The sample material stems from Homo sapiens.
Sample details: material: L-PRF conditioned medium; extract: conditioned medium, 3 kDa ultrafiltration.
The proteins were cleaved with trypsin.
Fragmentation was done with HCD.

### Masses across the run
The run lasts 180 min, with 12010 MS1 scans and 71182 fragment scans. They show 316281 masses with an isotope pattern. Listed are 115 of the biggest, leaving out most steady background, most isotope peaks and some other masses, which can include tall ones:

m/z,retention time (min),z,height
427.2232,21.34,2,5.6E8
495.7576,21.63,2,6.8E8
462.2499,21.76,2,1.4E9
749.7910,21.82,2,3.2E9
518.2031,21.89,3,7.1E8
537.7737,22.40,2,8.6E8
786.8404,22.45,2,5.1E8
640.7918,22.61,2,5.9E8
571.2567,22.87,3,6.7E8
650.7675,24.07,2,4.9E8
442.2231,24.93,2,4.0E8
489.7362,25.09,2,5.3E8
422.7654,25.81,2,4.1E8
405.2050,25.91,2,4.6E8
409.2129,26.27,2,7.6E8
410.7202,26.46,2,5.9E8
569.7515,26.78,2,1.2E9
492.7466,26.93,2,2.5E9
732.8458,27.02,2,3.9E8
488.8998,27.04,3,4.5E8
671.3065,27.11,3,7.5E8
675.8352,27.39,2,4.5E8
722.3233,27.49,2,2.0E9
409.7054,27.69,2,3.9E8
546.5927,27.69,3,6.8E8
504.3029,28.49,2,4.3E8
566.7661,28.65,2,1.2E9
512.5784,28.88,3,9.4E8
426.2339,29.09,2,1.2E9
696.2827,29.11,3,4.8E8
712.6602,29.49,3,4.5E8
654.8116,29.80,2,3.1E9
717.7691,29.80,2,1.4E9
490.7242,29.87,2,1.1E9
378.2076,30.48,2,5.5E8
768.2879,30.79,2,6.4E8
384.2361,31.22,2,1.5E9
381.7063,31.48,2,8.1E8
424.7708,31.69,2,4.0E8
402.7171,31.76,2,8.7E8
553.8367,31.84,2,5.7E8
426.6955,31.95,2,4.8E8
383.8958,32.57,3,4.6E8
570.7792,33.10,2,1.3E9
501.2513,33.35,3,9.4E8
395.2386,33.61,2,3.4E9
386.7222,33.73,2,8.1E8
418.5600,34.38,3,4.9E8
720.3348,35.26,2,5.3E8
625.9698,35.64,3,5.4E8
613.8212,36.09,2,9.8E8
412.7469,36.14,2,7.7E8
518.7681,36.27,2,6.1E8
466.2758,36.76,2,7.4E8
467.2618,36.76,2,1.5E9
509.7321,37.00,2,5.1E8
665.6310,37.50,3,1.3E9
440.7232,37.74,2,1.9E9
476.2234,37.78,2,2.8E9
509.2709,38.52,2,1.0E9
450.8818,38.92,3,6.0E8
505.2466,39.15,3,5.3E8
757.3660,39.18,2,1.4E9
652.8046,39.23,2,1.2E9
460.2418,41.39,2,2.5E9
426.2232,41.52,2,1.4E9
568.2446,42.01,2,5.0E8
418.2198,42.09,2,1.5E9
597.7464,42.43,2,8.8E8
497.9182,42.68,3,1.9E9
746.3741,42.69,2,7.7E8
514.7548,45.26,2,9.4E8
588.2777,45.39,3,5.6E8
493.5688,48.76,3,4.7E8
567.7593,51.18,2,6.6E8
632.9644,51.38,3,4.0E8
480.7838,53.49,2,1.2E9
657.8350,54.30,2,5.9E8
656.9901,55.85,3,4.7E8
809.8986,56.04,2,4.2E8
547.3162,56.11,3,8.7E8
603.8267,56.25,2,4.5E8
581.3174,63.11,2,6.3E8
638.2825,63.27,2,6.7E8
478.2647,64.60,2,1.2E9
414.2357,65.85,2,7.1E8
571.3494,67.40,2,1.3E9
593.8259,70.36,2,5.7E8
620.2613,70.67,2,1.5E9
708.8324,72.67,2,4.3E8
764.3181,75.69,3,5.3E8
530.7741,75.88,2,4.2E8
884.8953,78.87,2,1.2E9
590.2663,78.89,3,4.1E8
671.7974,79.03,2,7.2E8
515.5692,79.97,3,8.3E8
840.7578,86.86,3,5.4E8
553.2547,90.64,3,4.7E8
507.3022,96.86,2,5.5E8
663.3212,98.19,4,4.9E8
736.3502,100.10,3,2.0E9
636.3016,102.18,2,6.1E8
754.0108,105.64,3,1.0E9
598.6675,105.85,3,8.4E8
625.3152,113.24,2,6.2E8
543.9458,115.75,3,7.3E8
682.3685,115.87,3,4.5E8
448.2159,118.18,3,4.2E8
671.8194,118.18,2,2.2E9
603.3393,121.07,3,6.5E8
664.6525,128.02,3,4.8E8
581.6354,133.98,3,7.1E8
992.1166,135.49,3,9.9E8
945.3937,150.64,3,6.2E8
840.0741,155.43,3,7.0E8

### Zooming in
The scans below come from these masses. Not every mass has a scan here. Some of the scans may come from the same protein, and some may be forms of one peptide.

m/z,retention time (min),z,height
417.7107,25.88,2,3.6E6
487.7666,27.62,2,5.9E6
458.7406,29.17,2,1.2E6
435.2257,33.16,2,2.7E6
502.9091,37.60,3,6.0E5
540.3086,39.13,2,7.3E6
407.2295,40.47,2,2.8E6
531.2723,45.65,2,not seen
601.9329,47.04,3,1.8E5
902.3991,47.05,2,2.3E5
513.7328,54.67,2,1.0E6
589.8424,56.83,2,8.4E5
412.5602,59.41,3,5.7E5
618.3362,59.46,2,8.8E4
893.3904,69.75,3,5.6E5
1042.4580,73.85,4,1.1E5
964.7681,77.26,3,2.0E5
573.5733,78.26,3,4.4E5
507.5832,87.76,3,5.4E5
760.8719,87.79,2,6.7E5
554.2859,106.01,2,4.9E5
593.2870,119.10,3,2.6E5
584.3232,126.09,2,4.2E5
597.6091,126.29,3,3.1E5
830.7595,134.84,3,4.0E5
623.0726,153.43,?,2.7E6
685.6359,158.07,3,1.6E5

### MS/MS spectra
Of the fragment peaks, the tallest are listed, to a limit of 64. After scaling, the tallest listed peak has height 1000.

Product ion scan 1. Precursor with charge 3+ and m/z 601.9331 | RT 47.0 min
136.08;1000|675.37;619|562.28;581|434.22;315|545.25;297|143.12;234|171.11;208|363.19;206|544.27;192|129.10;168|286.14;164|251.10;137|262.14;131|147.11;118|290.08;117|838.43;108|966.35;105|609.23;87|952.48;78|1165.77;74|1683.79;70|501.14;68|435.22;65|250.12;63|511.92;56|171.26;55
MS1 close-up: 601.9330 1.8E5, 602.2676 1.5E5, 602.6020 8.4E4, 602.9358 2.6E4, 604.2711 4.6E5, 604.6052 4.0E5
Shortlist:
#1 VADYC(+57.02)ENNYIQATDK, probability 99%
Protein: Abl interactor 1 (ABI1, Q8IZP0)
Peak identities: 129.10 = y1-H2O, 136.08 = imm(Y), 143.12 = a2, 147.11 = y1, 171.11 = b2, 262.14 = y2, 286.14 = b3, 290.08 = internal C(+57.02)E, 363.19 = y3, 434.22 = y4, 544.27 = y5-H2O, 545.25 = y5-NH3, 562.28 = y5, 609.23 = b5, 675.37 = y6, 838.43 = y7, 952.48 = y8, 966.35 = b8

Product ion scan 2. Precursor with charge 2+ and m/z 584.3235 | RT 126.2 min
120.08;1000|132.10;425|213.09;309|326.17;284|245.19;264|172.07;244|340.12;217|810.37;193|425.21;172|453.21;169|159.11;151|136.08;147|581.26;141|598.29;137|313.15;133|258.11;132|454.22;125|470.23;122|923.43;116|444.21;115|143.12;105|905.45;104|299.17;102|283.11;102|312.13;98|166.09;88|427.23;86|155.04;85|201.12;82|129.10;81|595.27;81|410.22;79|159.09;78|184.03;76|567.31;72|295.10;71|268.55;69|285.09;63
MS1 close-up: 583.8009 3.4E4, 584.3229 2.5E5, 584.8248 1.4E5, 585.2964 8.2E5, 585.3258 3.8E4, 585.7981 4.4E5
Shortlist:
#1 GNAGGIQPDLLI, probability 99%
Protein: NAD(P)H-hydrate epimerase (NAXE, Q8NCW5)
Peak identities: 132.10 = y1, 155.04 = b2-NH3, 172.07 = b2, 245.19 = y2, 283.11 = b4-NH3, 299.17 = internal GIQ, 326.17 = internal PDL, 340.12 = b5-NH3, 453.21 = b6-NH3, 470.23 = b6, 581.26 = b7-NH3, 598.29 = b7, 810.37 = b9, 905.45 = b10-H2O

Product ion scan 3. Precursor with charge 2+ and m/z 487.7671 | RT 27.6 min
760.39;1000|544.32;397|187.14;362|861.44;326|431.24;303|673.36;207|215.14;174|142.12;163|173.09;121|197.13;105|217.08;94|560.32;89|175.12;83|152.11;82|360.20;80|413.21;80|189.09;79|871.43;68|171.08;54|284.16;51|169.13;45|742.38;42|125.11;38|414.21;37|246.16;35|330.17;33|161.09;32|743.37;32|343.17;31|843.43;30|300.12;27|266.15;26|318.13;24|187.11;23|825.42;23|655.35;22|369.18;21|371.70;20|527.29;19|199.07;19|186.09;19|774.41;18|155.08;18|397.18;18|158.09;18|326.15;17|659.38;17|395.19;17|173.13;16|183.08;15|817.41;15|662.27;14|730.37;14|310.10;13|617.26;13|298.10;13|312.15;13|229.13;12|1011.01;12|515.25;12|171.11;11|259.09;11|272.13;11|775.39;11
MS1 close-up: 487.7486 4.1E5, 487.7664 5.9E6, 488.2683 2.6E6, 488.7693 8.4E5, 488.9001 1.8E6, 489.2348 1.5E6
Shortlist:
#1 LTSELANAR, probability 99%
Protein: Moesin (MSN, P26038)
Peak identities: 158.09 = y1-NH3, 161.09 = internal TS-CO, 171.08 = internal TS-H2O, 175.12 = y1, 186.09 = internal AN, 187.14 = a2, 189.09 = internal TS, 197.13 = b2-H2O, 199.07 = internal SE-H2O, 215.14 = b2, 217.08 = internal SE, 229.13 = y2-NH3, 246.16 = y2, 284.16 = b3-H2O, 300.12 = internal TSE-H2O, 312.15 = internal SEL-H2O, 318.13 = internal TSE, 330.17 = internal SEL, 343.17 = y3-NH3, 360.20 = y3, 371.70 = y7-H2O 2+, 414.21 = y4-NH3, 431.24 = y4, 527.29 = y5-NH3, 544.32 = y5, 655.35 = y6-H2O, 673.36 = y6, 742.38 = y7-H2O, 743.37 = y7-NH3, 760.39 = y7, 843.43 = y8-H2O, 861.44 = y8

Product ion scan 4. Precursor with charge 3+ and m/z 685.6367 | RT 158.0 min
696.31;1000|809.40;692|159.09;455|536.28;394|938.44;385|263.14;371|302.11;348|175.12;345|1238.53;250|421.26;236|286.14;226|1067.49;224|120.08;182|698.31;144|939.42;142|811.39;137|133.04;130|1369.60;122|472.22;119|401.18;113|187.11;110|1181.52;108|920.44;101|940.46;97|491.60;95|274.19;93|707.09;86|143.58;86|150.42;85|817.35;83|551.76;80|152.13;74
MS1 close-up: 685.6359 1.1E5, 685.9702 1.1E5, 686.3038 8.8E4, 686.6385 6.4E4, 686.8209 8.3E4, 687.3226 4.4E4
Shortlist:
#1 DGIWDVMGNEELC(+57.02)DFVR, probability 99%
Protein: Protein phosphatase 1A (PPM1A, P35813)
Peak identities: 120.08 = imm(F), 133.04 = imm(C(cam)), 159.09 = imm(W), 175.12 = y1, 274.19 = y2, 286.14 = b3, 302.11 = internal WD, 401.18 = internal WDV, 421.26 = y3, 472.22 = b4, 536.28 = y4, 696.31 = y5, 809.40 = y6, 817.35 = b7, 920.44 = y7-H2O, 938.44 = y7, 1067.49 = y8, 1181.52 = y9, 1238.53 = y10, 1369.60 = y11

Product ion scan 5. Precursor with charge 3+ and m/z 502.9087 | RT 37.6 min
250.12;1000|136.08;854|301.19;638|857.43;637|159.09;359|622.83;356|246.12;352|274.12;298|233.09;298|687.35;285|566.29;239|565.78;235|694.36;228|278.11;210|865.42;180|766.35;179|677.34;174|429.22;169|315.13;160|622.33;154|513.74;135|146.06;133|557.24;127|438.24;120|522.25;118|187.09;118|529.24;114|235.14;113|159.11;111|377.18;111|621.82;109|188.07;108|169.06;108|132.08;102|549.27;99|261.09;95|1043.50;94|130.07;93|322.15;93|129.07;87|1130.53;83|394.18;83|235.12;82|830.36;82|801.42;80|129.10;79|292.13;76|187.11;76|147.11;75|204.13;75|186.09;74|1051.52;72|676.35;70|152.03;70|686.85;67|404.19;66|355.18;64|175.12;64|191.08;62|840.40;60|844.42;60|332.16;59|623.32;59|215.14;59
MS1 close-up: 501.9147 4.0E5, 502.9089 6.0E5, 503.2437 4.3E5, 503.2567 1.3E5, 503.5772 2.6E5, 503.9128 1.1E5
Shortlist:
#1 NYVSWYQQHPGK, probability 99%
Protein: Immunoglobulin lambda variable 2-8 (IGLV2-8, P01709) (or a close relative)
Peak identities: 129.10 = y1-H2O, 136.08 = imm(Y), 147.11 = y1, 159.09 = imm(W), 187.11 = y2-NH3, 204.13 = y2, 235.12 = internal HP, 246.12 = internal SW-CO, 250.12 = a2, 261.09 = b2-NH3, 274.12 = internal SW, 278.11 = b2, 292.13 = internal YQ, 301.19 = y3, 377.18 = b3, 394.18 = internal QQH, 429.22 = y7 2+, 438.24 = y4, 513.74 = y8-NH3 2+, 522.25 = y8 2+, 549.27 = y5-NH3, 557.24 = internal YQQH, 565.78 = y9 2+, 677.34 = y6-NH3, 694.36 = y6, 840.40 = y7-NH3, 857.43 = y7, 1043.50 = y8, 1130.53 = y9

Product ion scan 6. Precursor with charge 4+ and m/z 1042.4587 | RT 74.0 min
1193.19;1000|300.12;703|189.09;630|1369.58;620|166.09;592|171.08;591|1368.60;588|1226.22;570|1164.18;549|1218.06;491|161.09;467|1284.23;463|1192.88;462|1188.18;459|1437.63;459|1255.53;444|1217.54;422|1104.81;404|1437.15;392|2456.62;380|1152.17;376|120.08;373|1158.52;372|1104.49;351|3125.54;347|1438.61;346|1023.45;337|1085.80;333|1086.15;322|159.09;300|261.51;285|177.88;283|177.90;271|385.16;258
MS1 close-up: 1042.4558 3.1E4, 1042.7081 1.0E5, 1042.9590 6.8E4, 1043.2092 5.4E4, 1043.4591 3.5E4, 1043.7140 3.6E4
Shortlist: unidentified

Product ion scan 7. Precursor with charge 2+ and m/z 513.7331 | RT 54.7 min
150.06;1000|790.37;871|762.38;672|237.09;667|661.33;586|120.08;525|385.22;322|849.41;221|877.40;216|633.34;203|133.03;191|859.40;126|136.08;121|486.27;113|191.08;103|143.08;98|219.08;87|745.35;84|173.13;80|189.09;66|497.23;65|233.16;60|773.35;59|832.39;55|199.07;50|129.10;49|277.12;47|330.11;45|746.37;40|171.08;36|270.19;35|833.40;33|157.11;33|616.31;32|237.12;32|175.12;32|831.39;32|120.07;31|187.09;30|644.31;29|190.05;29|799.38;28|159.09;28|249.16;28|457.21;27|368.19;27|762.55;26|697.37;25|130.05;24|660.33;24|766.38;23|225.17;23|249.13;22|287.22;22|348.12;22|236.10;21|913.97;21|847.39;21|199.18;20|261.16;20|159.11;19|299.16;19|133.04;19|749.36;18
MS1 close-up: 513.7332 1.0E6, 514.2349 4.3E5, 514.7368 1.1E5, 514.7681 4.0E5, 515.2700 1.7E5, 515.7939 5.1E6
Shortlist:
#1 RIDEFESM, probability 99%
Protein: Moesin (MSN, P26038) (or a close relative)
Peak identities: 120.08 = imm(F), 150.06 = y1, 219.08 = y2-H2O, 237.09 = y2, 270.19 = b2, 277.12 = internal EF, 348.12 = y3-H2O, 368.19 = b3-NH3, 385.22 = b3, 497.23 = b4-NH3, 633.34 = a5, 644.31 = b5-NH3, 661.33 = b5, 762.38 = a6, 773.35 = b6-NH3, 790.37 = b6, 849.41 = a7, 859.40 = b7-H2O, 877.40 = b7

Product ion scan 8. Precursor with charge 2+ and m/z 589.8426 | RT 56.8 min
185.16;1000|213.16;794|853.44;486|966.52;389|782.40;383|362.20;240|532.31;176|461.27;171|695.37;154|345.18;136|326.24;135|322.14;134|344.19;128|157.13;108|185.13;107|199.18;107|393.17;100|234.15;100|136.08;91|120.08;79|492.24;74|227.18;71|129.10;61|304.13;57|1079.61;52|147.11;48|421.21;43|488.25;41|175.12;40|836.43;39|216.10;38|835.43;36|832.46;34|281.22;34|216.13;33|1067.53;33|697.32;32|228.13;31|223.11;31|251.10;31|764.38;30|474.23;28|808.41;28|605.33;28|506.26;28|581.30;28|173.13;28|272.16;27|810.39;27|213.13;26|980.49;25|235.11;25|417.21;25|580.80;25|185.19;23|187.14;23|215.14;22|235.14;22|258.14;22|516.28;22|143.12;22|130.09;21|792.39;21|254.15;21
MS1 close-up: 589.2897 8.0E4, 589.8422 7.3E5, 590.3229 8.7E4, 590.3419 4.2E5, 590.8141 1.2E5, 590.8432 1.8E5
Shortlist:
#1 VLLASYAVQSK, probability 99%
Protein: Moesin (MSN, P26038)
Peak identities: 129.10 = y1-H2O, 130.09 = y1-NH3, 136.08 = imm(Y), 147.11 = y1, 157.13 = internal LA-CO, 185.13 = internal LA, 185.16 = a2, 199.18 = internal LL-CO, 213.16 = b2, 216.10 = internal QS, 216.13 = y2-H2O, 223.11 = internal SY-CO, 227.18 = internal LL, 228.13 = internal VQ, 234.15 = y2, 235.11 = internal YA, 251.10 = internal SY, 254.15 = internal LAS-H2O, 258.14 = y5-NH3 2+, 272.16 = internal LAS, 304.13 = internal ASY-H2O, 322.14 = internal ASY, 326.24 = b3, 344.19 = y3-H2O, 345.18 = y3-NH3, 362.20 = y3, 421.21 = internal SYAV, 461.27 = y4, 532.31 = y5, 695.37 = y6, 782.40 = y7, 835.43 = y8-H2O, 853.44 = y8, 966.52 = y9, 1079.61 = y10

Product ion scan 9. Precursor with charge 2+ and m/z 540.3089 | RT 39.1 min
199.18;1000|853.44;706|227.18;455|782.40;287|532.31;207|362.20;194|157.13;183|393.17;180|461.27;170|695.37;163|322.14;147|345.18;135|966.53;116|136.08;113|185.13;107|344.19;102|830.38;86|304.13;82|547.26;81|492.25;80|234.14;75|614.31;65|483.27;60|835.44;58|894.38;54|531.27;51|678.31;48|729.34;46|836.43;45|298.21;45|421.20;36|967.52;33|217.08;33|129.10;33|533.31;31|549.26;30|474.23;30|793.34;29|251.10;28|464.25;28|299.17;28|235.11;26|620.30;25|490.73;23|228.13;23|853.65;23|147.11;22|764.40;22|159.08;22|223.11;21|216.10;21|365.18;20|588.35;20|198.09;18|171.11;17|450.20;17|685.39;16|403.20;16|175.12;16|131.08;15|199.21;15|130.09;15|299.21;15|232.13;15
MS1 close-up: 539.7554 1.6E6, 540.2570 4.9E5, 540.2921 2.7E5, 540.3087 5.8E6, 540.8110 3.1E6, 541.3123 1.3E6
Compared with scan 8, the neutral mass is about 99.07 Da lighter. Recurring here: scan 8's y2, y3, y4, y5, y6, y7, y8 and y9. Moved by the same mass: that scan's b3 to 227.18 (b2 here).
Shortlist:
#1 LLASYAVQSK, probability 99%
Protein: Moesin (MSN, P26038)
Peak identities: 129.10 = y1-H2O, 130.09 = y1-NH3, 131.08 = internal AS-CO, 136.08 = imm(Y), 147.11 = y1, 157.13 = internal LA-CO, 159.08 = internal AS, 171.11 = internal AV, 185.13 = internal LA, 198.09 = internal QS-H2O, 199.18 = a2, 216.10 = internal QS, 223.11 = internal SY-CO, 227.18 = b2, 228.13 = internal VQ, 234.14 = y2, 235.11 = internal YA, 251.10 = internal SY, 298.21 = b3, 299.17 = internal AVQ, 304.13 = internal ASY-H2O, 322.14 = internal ASY, 344.19 = y3-H2O, 345.18 = y3-NH3, 362.20 = y3, 393.17 = internal ASYA, 421.20 = internal SYAV, 461.27 = y4, 532.31 = y5, 695.37 = y6, 764.40 = y7-H2O, 782.40 = y7, 835.44 = y8-H2O, 853.44 = y8, 966.53 = y9

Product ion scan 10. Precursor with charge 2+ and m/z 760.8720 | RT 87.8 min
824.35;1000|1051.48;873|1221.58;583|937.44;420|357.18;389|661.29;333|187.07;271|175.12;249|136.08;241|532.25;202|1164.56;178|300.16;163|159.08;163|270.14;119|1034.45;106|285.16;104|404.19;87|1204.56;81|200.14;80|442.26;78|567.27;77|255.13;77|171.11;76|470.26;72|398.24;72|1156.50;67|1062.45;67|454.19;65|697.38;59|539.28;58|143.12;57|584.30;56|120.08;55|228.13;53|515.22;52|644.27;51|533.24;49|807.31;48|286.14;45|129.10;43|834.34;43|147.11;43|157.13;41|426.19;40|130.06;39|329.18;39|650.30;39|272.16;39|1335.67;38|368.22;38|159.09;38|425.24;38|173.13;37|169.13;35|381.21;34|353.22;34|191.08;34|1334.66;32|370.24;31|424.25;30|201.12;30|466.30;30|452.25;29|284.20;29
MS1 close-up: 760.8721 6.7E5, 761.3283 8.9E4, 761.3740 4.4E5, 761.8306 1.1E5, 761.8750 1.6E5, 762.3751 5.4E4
Shortlist:
#1 DALGLNIYEQNDR, probability 99%
Protein: Moesin (MSN, P26038)
Peak identities: 136.08 = imm(Y), 143.12 = internal LG-CO, 159.08 = a2, 171.11 = internal LG, 175.12 = y1, 187.07 = b2, 200.14 = internal LN-CO, 228.13 = internal LN, 272.16 = a3, 284.20 = internal LGL, 285.16 = internal GLN, 300.16 = b3, 329.18 = a4, 357.18 = b4, 398.24 = internal LGLN, 404.19 = y3, 442.26 = a5, 452.25 = b5-H2O, 470.26 = b5, 515.22 = y4-NH3, 532.25 = y4, 567.27 = b6-NH3, 584.30 = b6, 644.27 = y5-NH3, 661.29 = y5, 697.38 = b7, 824.35 = y6, 937.44 = y7, 1034.45 = y8-NH3, 1051.48 = y8, 1164.56 = y9, 1204.56 = y10-NH3, 1221.58 = y10, 1334.66 = y11, 1335.67 = y11 isotope

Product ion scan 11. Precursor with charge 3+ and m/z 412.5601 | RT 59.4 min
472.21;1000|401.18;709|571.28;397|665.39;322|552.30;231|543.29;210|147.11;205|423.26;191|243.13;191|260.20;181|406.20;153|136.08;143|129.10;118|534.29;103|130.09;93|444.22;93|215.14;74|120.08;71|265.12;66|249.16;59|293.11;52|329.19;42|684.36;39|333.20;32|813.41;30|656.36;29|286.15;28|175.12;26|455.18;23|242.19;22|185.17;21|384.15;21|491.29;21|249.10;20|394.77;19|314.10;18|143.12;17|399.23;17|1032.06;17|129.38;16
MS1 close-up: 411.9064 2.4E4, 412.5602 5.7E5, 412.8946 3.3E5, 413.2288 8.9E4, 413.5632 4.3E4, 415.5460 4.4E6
Shortlist:
#1 REDAVLEYLK, probability 99%
Protein: Moesin (MSN, P26038)
Peak identities: 129.10 = y1-H2O, 130.09 = y1-NH3, 136.08 = imm(Y), 147.11 = y1, 215.14 = internal LE-CO, 242.19 = y2-H2O, 243.13 = internal LE, 260.20 = y2, 265.12 = internal EY-CO, 286.15 = b2, 293.11 = internal EY, 333.20 = y5 2+, 384.15 = b3-NH3, 401.18 = b3, 406.20 = internal LEY, 423.26 = y3, 444.22 = a4, 455.18 = b4-NH3, 472.21 = b4, 534.29 = y4-H2O, 543.29 = a5, 552.30 = y4, 571.28 = b5, 665.39 = y5, 684.36 = b6, 813.41 = b7

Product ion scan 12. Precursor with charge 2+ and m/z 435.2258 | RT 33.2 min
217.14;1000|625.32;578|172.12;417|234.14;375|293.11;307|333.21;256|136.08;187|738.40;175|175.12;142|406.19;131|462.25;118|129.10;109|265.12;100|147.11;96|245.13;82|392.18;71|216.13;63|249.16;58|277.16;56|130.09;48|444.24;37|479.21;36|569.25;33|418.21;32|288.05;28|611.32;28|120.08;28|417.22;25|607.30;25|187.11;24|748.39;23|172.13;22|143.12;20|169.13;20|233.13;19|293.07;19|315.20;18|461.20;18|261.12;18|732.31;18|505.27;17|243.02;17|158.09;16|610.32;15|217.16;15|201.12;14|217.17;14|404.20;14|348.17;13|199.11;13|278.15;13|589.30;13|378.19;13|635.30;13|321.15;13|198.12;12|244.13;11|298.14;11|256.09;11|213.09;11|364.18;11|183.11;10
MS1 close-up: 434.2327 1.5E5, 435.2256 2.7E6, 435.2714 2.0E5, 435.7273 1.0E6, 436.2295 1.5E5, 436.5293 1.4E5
Shortlist:
#1 MIYEVSK, probability 99%
Protein: Immunoglobulin lambda variable 2-8 (IGLV2-8, P01709)
Peak identities: 129.10 = y1-H2O, 130.09 = y1-NH3, 136.08 = imm(Y), 147.11 = y1, 187.11 = internal VS, 216.13 = y2-H2O, 217.14 = a2, 234.14 = y2, 245.13 = b2, 249.16 = internal IY-CO, 265.12 = internal YE-CO, 277.16 = internal IY, 293.11 = internal YE, 315.20 = y3-H2O, 333.21 = y3, 392.18 = internal YEV, 406.19 = internal IYE, 444.24 = y4-H2O, 462.25 = y4, 479.21 = internal YEVS, 505.27 = internal IYEV, 607.30 = y5-H2O, 625.32 = y5, 738.40 = y6

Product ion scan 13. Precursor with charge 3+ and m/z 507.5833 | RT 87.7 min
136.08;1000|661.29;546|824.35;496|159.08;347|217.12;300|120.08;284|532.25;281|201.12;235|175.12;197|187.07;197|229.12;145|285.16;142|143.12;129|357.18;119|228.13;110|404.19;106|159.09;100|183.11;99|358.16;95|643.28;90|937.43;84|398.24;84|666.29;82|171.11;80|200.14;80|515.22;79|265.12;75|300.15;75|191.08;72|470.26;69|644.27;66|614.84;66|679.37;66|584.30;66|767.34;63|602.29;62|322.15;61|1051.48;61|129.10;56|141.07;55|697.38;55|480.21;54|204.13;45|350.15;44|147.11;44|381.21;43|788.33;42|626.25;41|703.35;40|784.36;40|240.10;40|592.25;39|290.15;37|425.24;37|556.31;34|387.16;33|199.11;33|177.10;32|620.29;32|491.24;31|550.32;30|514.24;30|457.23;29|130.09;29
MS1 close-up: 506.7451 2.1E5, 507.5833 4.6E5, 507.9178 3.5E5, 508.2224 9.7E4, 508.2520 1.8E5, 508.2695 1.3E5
Same neutral mass as scan 10, in a different charge state and at about the same time. Recurring here: that scan's b6, y1, y3, y4, y5, y6, y7 and y8.
Shortlist:
#1 DALGLNIYEQNDR, probability 99%
Protein: Moesin (MSN, P26038)
Peak identities: 136.08 = imm(Y), 143.12 = internal LG-CO, 159.08 = a2, 171.11 = internal LG, 175.12 = y1, 187.07 = b2, 200.14 = internal LN-CO, 228.13 = internal LN, 285.16 = internal GLN, 290.15 = y2, 300.15 = b3, 357.18 = b4, 387.16 = y3-NH3, 398.24 = internal LGLN, 404.19 = y3, 470.26 = b5, 514.24 = y4-H2O, 515.22 = y4-NH3, 532.25 = y4, 556.31 = a6, 584.30 = b6, 602.29 = y10-H2O 2+, 643.28 = y5-H2O, 644.27 = y5-NH3, 661.29 = y5, 679.37 = b7-H2O, 703.35 = y12 2+, 824.35 = y6, 937.43 = y7, 1051.48 = y8

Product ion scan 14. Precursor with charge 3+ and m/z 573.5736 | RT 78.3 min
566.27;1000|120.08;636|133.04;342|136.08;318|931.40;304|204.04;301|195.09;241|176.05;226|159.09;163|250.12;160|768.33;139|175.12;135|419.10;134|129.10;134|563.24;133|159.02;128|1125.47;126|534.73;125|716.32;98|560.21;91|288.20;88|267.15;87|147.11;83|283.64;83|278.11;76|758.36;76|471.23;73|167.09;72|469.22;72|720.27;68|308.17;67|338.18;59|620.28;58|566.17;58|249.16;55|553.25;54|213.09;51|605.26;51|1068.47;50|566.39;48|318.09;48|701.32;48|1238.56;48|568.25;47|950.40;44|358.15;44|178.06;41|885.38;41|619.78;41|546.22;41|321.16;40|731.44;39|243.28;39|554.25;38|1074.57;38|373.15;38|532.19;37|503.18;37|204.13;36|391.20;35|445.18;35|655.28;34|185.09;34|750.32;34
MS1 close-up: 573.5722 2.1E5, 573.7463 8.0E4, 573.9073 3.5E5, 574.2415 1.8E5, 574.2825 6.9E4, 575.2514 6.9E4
Shortlist: no confident match

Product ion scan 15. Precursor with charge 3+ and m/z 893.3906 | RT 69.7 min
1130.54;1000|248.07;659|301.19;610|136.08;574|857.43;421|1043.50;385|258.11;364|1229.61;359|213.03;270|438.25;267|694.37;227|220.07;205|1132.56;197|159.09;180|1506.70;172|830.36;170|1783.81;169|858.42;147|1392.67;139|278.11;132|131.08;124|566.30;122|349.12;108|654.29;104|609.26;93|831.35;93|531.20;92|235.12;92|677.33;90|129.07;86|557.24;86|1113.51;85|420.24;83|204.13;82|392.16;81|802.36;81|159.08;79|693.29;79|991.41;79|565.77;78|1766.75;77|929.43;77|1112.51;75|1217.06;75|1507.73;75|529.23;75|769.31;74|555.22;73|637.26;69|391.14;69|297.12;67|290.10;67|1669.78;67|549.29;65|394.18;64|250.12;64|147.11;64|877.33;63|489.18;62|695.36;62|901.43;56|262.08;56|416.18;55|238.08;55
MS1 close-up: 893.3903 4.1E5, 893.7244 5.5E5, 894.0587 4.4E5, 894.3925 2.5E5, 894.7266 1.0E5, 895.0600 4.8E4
Relative to scan 5, the neutral mass is about 1171.45 Da heavier. Recurring here: scan 5's y2, y3, y4, y6, y7, y8, y9 and y9 2+.
Shortlist:
#1 SC(+57.02)TGTSSDVGGYNYVSWYQQHPGK, probability 99%
Protein: Immunoglobulin lambda variable 2-8 (IGLV2-8, P01709) (or a close relative)
Peak identities: 131.08 = internal TG-CO, 136.08 = imm(Y), 147.11 = y1, 159.08 = internal TG, 159.09 = imm(W), 204.13 = y2, 220.07 = a2, 235.12 = internal HP, 248.07 = b2, 250.12 = internal YN-CO, 262.08 = internal C(+57.02)T, 278.11 = internal YN, 290.10 = internal SSD, 301.19 = y3, 349.12 = b3, 392.16 = internal GGYN, 394.18 = internal QQH, 438.25 = y4, 489.18 = b5-H2O, 557.24 = internal YQQH, 565.77 = y9 2+, 566.30 = y5, 677.33 = y6-NH3, 694.37 = y6, 857.43 = y7, 877.33 = b9-H2O, 1043.50 = y8, 1112.51 = y9-H2O, 1113.51 = y9-NH3, 1130.54 = y9, 1229.61 = y10, 1392.67 = y11, 1506.70 = y12, 1669.78 = y13, 1783.81 = y15

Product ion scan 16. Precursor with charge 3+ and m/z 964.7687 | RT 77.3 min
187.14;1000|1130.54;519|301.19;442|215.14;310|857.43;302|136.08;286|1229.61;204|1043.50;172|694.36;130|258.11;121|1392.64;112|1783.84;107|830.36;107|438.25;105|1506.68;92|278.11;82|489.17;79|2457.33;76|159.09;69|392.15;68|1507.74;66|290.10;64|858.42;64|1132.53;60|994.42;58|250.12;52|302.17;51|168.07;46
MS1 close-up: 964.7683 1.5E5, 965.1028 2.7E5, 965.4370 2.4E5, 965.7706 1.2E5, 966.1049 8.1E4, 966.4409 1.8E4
Compared with scan 15, the neutral mass is about 214.13 Da heavier. Shared peaks include that scan's y3, y4, y6, y7, y8, y9, y10 and y15.
Shortlist:
#1 TISC(+57.02)TGTSSDVGGYNYVSWYQQHPGK, probability 90%
Protein: Immunoglobulin lambda variable 2-8 (IGLV2-8, P01709) (or a close relative)
Peak identities: 136.08 = imm(Y), 159.09 = imm(W), 187.14 = a2, 215.14 = b2, 250.12 = internal YN-CO, 278.11 = internal YN, 301.19 = y3, 302.17 = b3, 392.15 = internal GGYN, 438.25 = y4, 694.36 = y6, 857.43 = y7, 1043.50 = y8, 1130.54 = y9, 1229.61 = y10, 1783.84 = y15

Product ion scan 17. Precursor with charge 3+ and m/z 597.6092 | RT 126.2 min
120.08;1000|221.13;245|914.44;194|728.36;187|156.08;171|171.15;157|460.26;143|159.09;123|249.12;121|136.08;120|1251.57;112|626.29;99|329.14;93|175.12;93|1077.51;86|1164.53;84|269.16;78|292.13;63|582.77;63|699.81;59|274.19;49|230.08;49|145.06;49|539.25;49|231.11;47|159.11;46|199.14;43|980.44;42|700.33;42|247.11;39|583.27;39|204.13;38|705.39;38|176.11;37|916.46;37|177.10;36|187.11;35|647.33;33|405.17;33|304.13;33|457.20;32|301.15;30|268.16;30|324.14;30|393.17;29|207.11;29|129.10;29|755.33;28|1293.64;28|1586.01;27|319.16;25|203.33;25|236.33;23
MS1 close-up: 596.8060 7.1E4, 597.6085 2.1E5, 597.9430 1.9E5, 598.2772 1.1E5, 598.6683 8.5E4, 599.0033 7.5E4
Shortlist:
#1 SGFTFSSYWMHWVR, probability 99%
Protein: Immunoglobulin heavy variable 3-74 (IGHV3-74, A0A0B4J1X5)
Peak identities: 120.08 = imm(F), 136.08 = imm(Y), 145.06 = b2, 159.09 = imm(W), 175.12 = y1, 221.13 = internal FT-CO, 231.11 = internal FT-H2O, 249.12 = internal FT, 274.19 = y2, 292.13 = b3, 324.14 = internal HW, 393.17 = b4, 460.26 = y3, 539.25 = y7 2+, 582.77 = y8 2+, 626.29 = y9 2+, 699.81 = y10 2+, 728.36 = y5, 914.44 = y6, 1077.51 = y7, 1164.53 = y8, 1251.57 = y9

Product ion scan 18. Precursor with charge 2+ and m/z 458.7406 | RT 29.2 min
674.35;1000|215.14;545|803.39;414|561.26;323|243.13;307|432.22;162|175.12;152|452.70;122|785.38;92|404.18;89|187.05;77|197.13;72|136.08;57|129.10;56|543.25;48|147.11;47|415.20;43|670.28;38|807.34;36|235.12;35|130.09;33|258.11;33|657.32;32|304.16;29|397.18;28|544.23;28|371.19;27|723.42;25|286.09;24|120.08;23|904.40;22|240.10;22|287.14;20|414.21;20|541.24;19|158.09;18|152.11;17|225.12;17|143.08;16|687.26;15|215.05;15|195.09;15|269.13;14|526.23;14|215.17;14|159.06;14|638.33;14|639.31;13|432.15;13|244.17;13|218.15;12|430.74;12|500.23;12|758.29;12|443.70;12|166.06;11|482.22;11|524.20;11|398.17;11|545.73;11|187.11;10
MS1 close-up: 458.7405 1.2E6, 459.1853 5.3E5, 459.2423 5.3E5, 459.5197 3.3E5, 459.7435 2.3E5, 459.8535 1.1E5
Shortlist:
#1 LELEQER, probability 99%
Protein: Moesin (MSN, P26038)
Peak identities: 158.09 = y1-NH3, 175.12 = y1, 215.14 = a2, 225.12 = b2-H2O, 240.10 = internal EQ-H2O, 243.13 = b2, 258.11 = internal EQ, 287.14 = y2-NH3, 304.16 = y2, 371.19 = internal LEQ, 414.21 = y3-H2O, 432.22 = y3, 500.23 = internal ELEQ, 543.25 = y4-H2O, 544.23 = y4-NH3, 561.26 = y4, 657.32 = y5-NH3, 674.35 = y5, 785.38 = y6-H2O, 803.39 = y6

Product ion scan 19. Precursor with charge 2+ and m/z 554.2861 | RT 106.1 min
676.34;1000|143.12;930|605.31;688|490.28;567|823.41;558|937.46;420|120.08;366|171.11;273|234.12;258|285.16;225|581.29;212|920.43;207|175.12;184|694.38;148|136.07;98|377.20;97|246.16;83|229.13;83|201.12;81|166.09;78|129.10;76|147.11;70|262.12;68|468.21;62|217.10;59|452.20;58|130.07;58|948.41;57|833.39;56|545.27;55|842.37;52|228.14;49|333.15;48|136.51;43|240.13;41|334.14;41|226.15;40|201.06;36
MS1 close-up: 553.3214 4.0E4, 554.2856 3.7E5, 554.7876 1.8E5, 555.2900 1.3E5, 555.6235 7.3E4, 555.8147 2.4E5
Shortlist:
#1 GLNFADLMAR, probability 99%
Protein: Synaptic vesicle membrane protein VAT-1 homolog (VAT1, Q99536)
Peak identities: 120.08 = imm(F), 143.12 = a2, 171.11 = b2, 175.12 = y1, 228.14 = internal LN, 229.13 = y2-NH3, 234.12 = internal NF-CO, 246.16 = y2, 262.12 = internal NF, 285.16 = b3, 333.15 = internal NFA, 334.14 = internal FAD, 377.20 = y3, 490.28 = y4, 605.31 = y5, 676.34 = y6, 823.41 = y7, 920.43 = y8-NH3, 937.46 = y8

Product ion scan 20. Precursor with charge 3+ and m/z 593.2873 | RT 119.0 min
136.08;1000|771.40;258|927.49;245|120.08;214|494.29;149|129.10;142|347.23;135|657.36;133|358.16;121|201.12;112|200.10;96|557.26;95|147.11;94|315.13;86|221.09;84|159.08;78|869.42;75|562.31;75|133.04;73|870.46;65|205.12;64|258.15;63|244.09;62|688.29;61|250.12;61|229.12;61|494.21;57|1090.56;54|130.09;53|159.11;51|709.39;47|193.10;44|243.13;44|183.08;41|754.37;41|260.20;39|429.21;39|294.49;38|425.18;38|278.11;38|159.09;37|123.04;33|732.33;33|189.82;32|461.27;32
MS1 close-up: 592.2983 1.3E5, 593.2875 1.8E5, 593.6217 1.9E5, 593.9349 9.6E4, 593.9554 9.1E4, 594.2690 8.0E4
Shortlist:
#1 AQDLEMYGVNYFSIK, probability 99%
Protein: Moesin (MSN, P26038)
Peak identities: 120.08 = imm(F), 129.10 = y1-H2O, 130.09 = y1-NH3, 136.08 = imm(Y), 147.11 = y1, 183.08 = b2-NH3, 193.10 = internal YG-CO, 200.10 = b2, 201.12 = internal SI, 221.09 = internal YG, 229.12 = internal DL, 243.13 = internal LE, 244.09 = internal QD, 250.12 = internal NY-CO, 260.20 = y2, 278.11 = internal NY, 315.13 = b3, 347.23 = y3, 358.16 = internal DLE, 425.18 = internal NYF, 494.29 = y4, 557.26 = b5, 657.36 = y5, 688.29 = b6, 754.37 = y6-NH3, 771.40 = y6, 927.49 = y8, 1090.56 = y9

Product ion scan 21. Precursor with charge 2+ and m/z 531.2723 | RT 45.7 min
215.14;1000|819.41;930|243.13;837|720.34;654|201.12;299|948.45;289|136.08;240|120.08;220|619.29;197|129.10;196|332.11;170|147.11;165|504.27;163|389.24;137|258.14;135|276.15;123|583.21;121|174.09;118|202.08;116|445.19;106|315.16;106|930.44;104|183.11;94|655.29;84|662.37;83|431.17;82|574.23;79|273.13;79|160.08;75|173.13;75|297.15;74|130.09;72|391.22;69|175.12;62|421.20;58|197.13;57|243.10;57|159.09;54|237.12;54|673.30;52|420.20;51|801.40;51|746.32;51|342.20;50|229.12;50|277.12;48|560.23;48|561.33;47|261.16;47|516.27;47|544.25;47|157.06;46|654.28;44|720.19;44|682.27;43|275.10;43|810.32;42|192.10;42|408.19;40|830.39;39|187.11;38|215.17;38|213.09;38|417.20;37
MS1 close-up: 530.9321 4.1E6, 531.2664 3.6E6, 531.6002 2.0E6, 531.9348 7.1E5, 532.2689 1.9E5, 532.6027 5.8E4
Shortlist:
#1 LEVTDDLEK, probability 99%
Protein: Protein phosphatase 1A (PPM1A, P35813)
Peak identities: 129.10 = y1-H2O, 130.09 = y1-NH3, 147.11 = y1, 173.13 = internal VT-CO, 183.11 = internal VT-H2O, 201.12 = internal VT, 215.14 = a2, 229.12 = internal EV, 243.13 = b2, 258.14 = y2-H2O, 276.15 = y2, 332.11 = internal TDD, 342.20 = b3, 389.24 = y3, 431.17 = internal VTDD, 445.19 = internal EVTD, 504.27 = y4, 619.29 = y5, 655.29 = b6-H2O, 673.30 = b6, 720.34 = y6, 801.40 = y7-H2O, 819.41 = y7, 930.44 = y8-H2O, 948.45 = y8

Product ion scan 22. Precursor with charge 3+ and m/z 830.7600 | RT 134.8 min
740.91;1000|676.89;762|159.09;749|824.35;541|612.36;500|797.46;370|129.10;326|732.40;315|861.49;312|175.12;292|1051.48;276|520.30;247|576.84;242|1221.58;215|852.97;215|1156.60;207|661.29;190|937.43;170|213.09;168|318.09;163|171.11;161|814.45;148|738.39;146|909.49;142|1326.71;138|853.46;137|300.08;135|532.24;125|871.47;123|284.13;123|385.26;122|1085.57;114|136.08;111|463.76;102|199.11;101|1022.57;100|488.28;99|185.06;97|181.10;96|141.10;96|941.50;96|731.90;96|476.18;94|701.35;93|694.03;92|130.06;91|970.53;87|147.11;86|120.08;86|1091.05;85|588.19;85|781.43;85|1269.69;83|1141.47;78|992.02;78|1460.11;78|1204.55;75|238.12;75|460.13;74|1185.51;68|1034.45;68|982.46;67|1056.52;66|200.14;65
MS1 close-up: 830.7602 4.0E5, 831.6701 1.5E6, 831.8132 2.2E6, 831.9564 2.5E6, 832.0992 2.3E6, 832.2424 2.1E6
Compared with scan 10, this peptide measures about 969.53 Da heavier. Shared peaks include that scan's y1, y4, y5, y6, y7, y8 and y10. Shifted by that mass: that scan's b2 to 1156.60 (b11 here), b3 to 1269.69 (b12 here), b4 to 1326.71 (b13 here).
Shortlist:
#1 KGSELWLGVDALGLNIYEQNDR, probability 99%
Protein: Moesin (MSN, P26038)
Peak identities: 136.08 = imm(Y), 159.09 = imm(W), 175.12 = y1, 532.24 = y4, 661.29 = y5, 701.35 = b6, 814.45 = b7, 824.35 = y6, 853.46 = b8-H2O, 871.47 = b8, 937.43 = y7, 970.53 = b9, 1034.45 = y8-NH3, 1051.48 = y8, 1085.57 = b10, 1156.60 = b11, 1204.55 = y10-NH3, 1221.58 = y10, 1269.69 = b12, 1326.71 = b13

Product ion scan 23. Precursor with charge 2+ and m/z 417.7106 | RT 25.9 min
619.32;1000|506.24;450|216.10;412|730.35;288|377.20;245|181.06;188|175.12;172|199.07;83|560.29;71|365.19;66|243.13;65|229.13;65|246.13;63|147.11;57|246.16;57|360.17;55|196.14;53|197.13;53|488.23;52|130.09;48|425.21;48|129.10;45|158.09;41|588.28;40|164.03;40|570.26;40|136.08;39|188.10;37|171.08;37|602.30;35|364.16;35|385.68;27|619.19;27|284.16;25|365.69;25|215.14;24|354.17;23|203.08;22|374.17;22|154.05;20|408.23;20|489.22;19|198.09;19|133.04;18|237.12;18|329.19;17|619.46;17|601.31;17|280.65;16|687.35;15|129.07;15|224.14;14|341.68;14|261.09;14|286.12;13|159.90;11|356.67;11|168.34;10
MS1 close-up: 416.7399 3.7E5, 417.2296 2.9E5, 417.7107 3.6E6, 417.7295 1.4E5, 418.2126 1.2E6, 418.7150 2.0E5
Shortlist:
#1 SQLEMAR, probability 99%
Protein: Moesin (MSN, P26038)
Peak identities: 158.09 = y1-NH3, 175.12 = y1, 188.10 = a2, 198.09 = b2-H2O, 199.07 = b2-NH3, 203.08 = internal MA, 215.14 = internal LE-CO, 216.10 = b2, 229.13 = y2-NH3, 243.13 = internal LE, 246.16 = y2, 261.09 = internal EM, 329.19 = b3, 360.17 = y3-NH3, 365.19 = y6-H2O 2+, 374.17 = internal LEM, 377.20 = y3, 488.23 = y4-H2O, 489.22 = y4-NH3, 506.24 = y4, 601.31 = y5-H2O, 602.30 = y5-NH3, 619.32 = y5, 730.35 = y6-NH3

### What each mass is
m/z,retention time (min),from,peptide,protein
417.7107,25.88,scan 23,SQLEMAR,MSN
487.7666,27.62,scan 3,LTSELANAR,MSN
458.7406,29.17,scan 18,LELEQER,MSN
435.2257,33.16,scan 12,MIYEVSK,IGLV2-8
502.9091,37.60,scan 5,NYVSWYQQHPGK,IGLV2-8 (or a close relative)
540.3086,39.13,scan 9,LLASYAVQSK,MSN
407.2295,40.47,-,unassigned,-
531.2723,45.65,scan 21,LEVTDDLEK,PPM1A
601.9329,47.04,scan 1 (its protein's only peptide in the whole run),VADYC(+57.02)ENNYIQATDK,ABI1 (rests on one peptide)
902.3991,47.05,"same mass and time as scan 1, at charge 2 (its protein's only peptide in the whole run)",VADYC(+57.02)ENNYIQATDK,ABI1 (rests on one peptide)
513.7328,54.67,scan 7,RIDEFESM,MSN (or a close relative)
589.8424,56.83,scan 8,VLLASYAVQSK,MSN
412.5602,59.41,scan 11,REDAVLEYLK,MSN
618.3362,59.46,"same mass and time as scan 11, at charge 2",REDAVLEYLK,MSN
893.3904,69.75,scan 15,SC(+57.02)TGTSSDVGGYNYVSWYQQHPGK,IGLV2-8 (or a close relative)
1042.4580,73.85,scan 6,unassigned,-
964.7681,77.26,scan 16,TISC(+57.02)TGTSSDVGGYNYVSWYQQHPGK,IGLV2-8 (or a close relative)
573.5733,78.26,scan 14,unassigned,-
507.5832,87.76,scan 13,DALGLNIYEQNDR,MSN
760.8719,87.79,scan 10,DALGLNIYEQNDR,MSN
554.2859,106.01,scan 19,GLNFADLMAR,VAT1
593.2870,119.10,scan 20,AQDLEMYGVNYFSIK,MSN
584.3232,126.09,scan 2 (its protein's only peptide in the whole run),GNAGGIQPDLLI,NAXE (rests on one peptide)
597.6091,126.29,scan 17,SGFTFSSYWMHWVR,IGHV3-74
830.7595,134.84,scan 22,KGSELWLGVDALGLNIYEQNDR,MSN
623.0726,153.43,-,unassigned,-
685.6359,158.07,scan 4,DGIWDVMGNEELC(+57.02)DFVR,PPM1A

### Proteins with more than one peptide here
- Scans 3, 7, 8, 9, 10, 11, 13, 18, 20, 22 and 23: 10 peptides of Moesin (MSN, P26038). These scans cover residues 123-133, 184-193, 195-209, 212-233, 373-379, 429-435, 525-533 and 570-577 of its 577 residues. 1 of the peptides could also come from a close relative.
- Scans 4 and 21: 2 peptides of Protein phosphatase 1A (PPM1A, P35813). These scans cover residues 239-255 and 258-266 of its 382 residues.
- Scans 5, 12, 15 and 16: 4 peptides of Immunoglobulin lambda variable 2-8 (IGLV2-8, P01709). These scans cover residues 38-63 and 68-74 of its 118 residues. 3 of the peptides could also come from a close relative.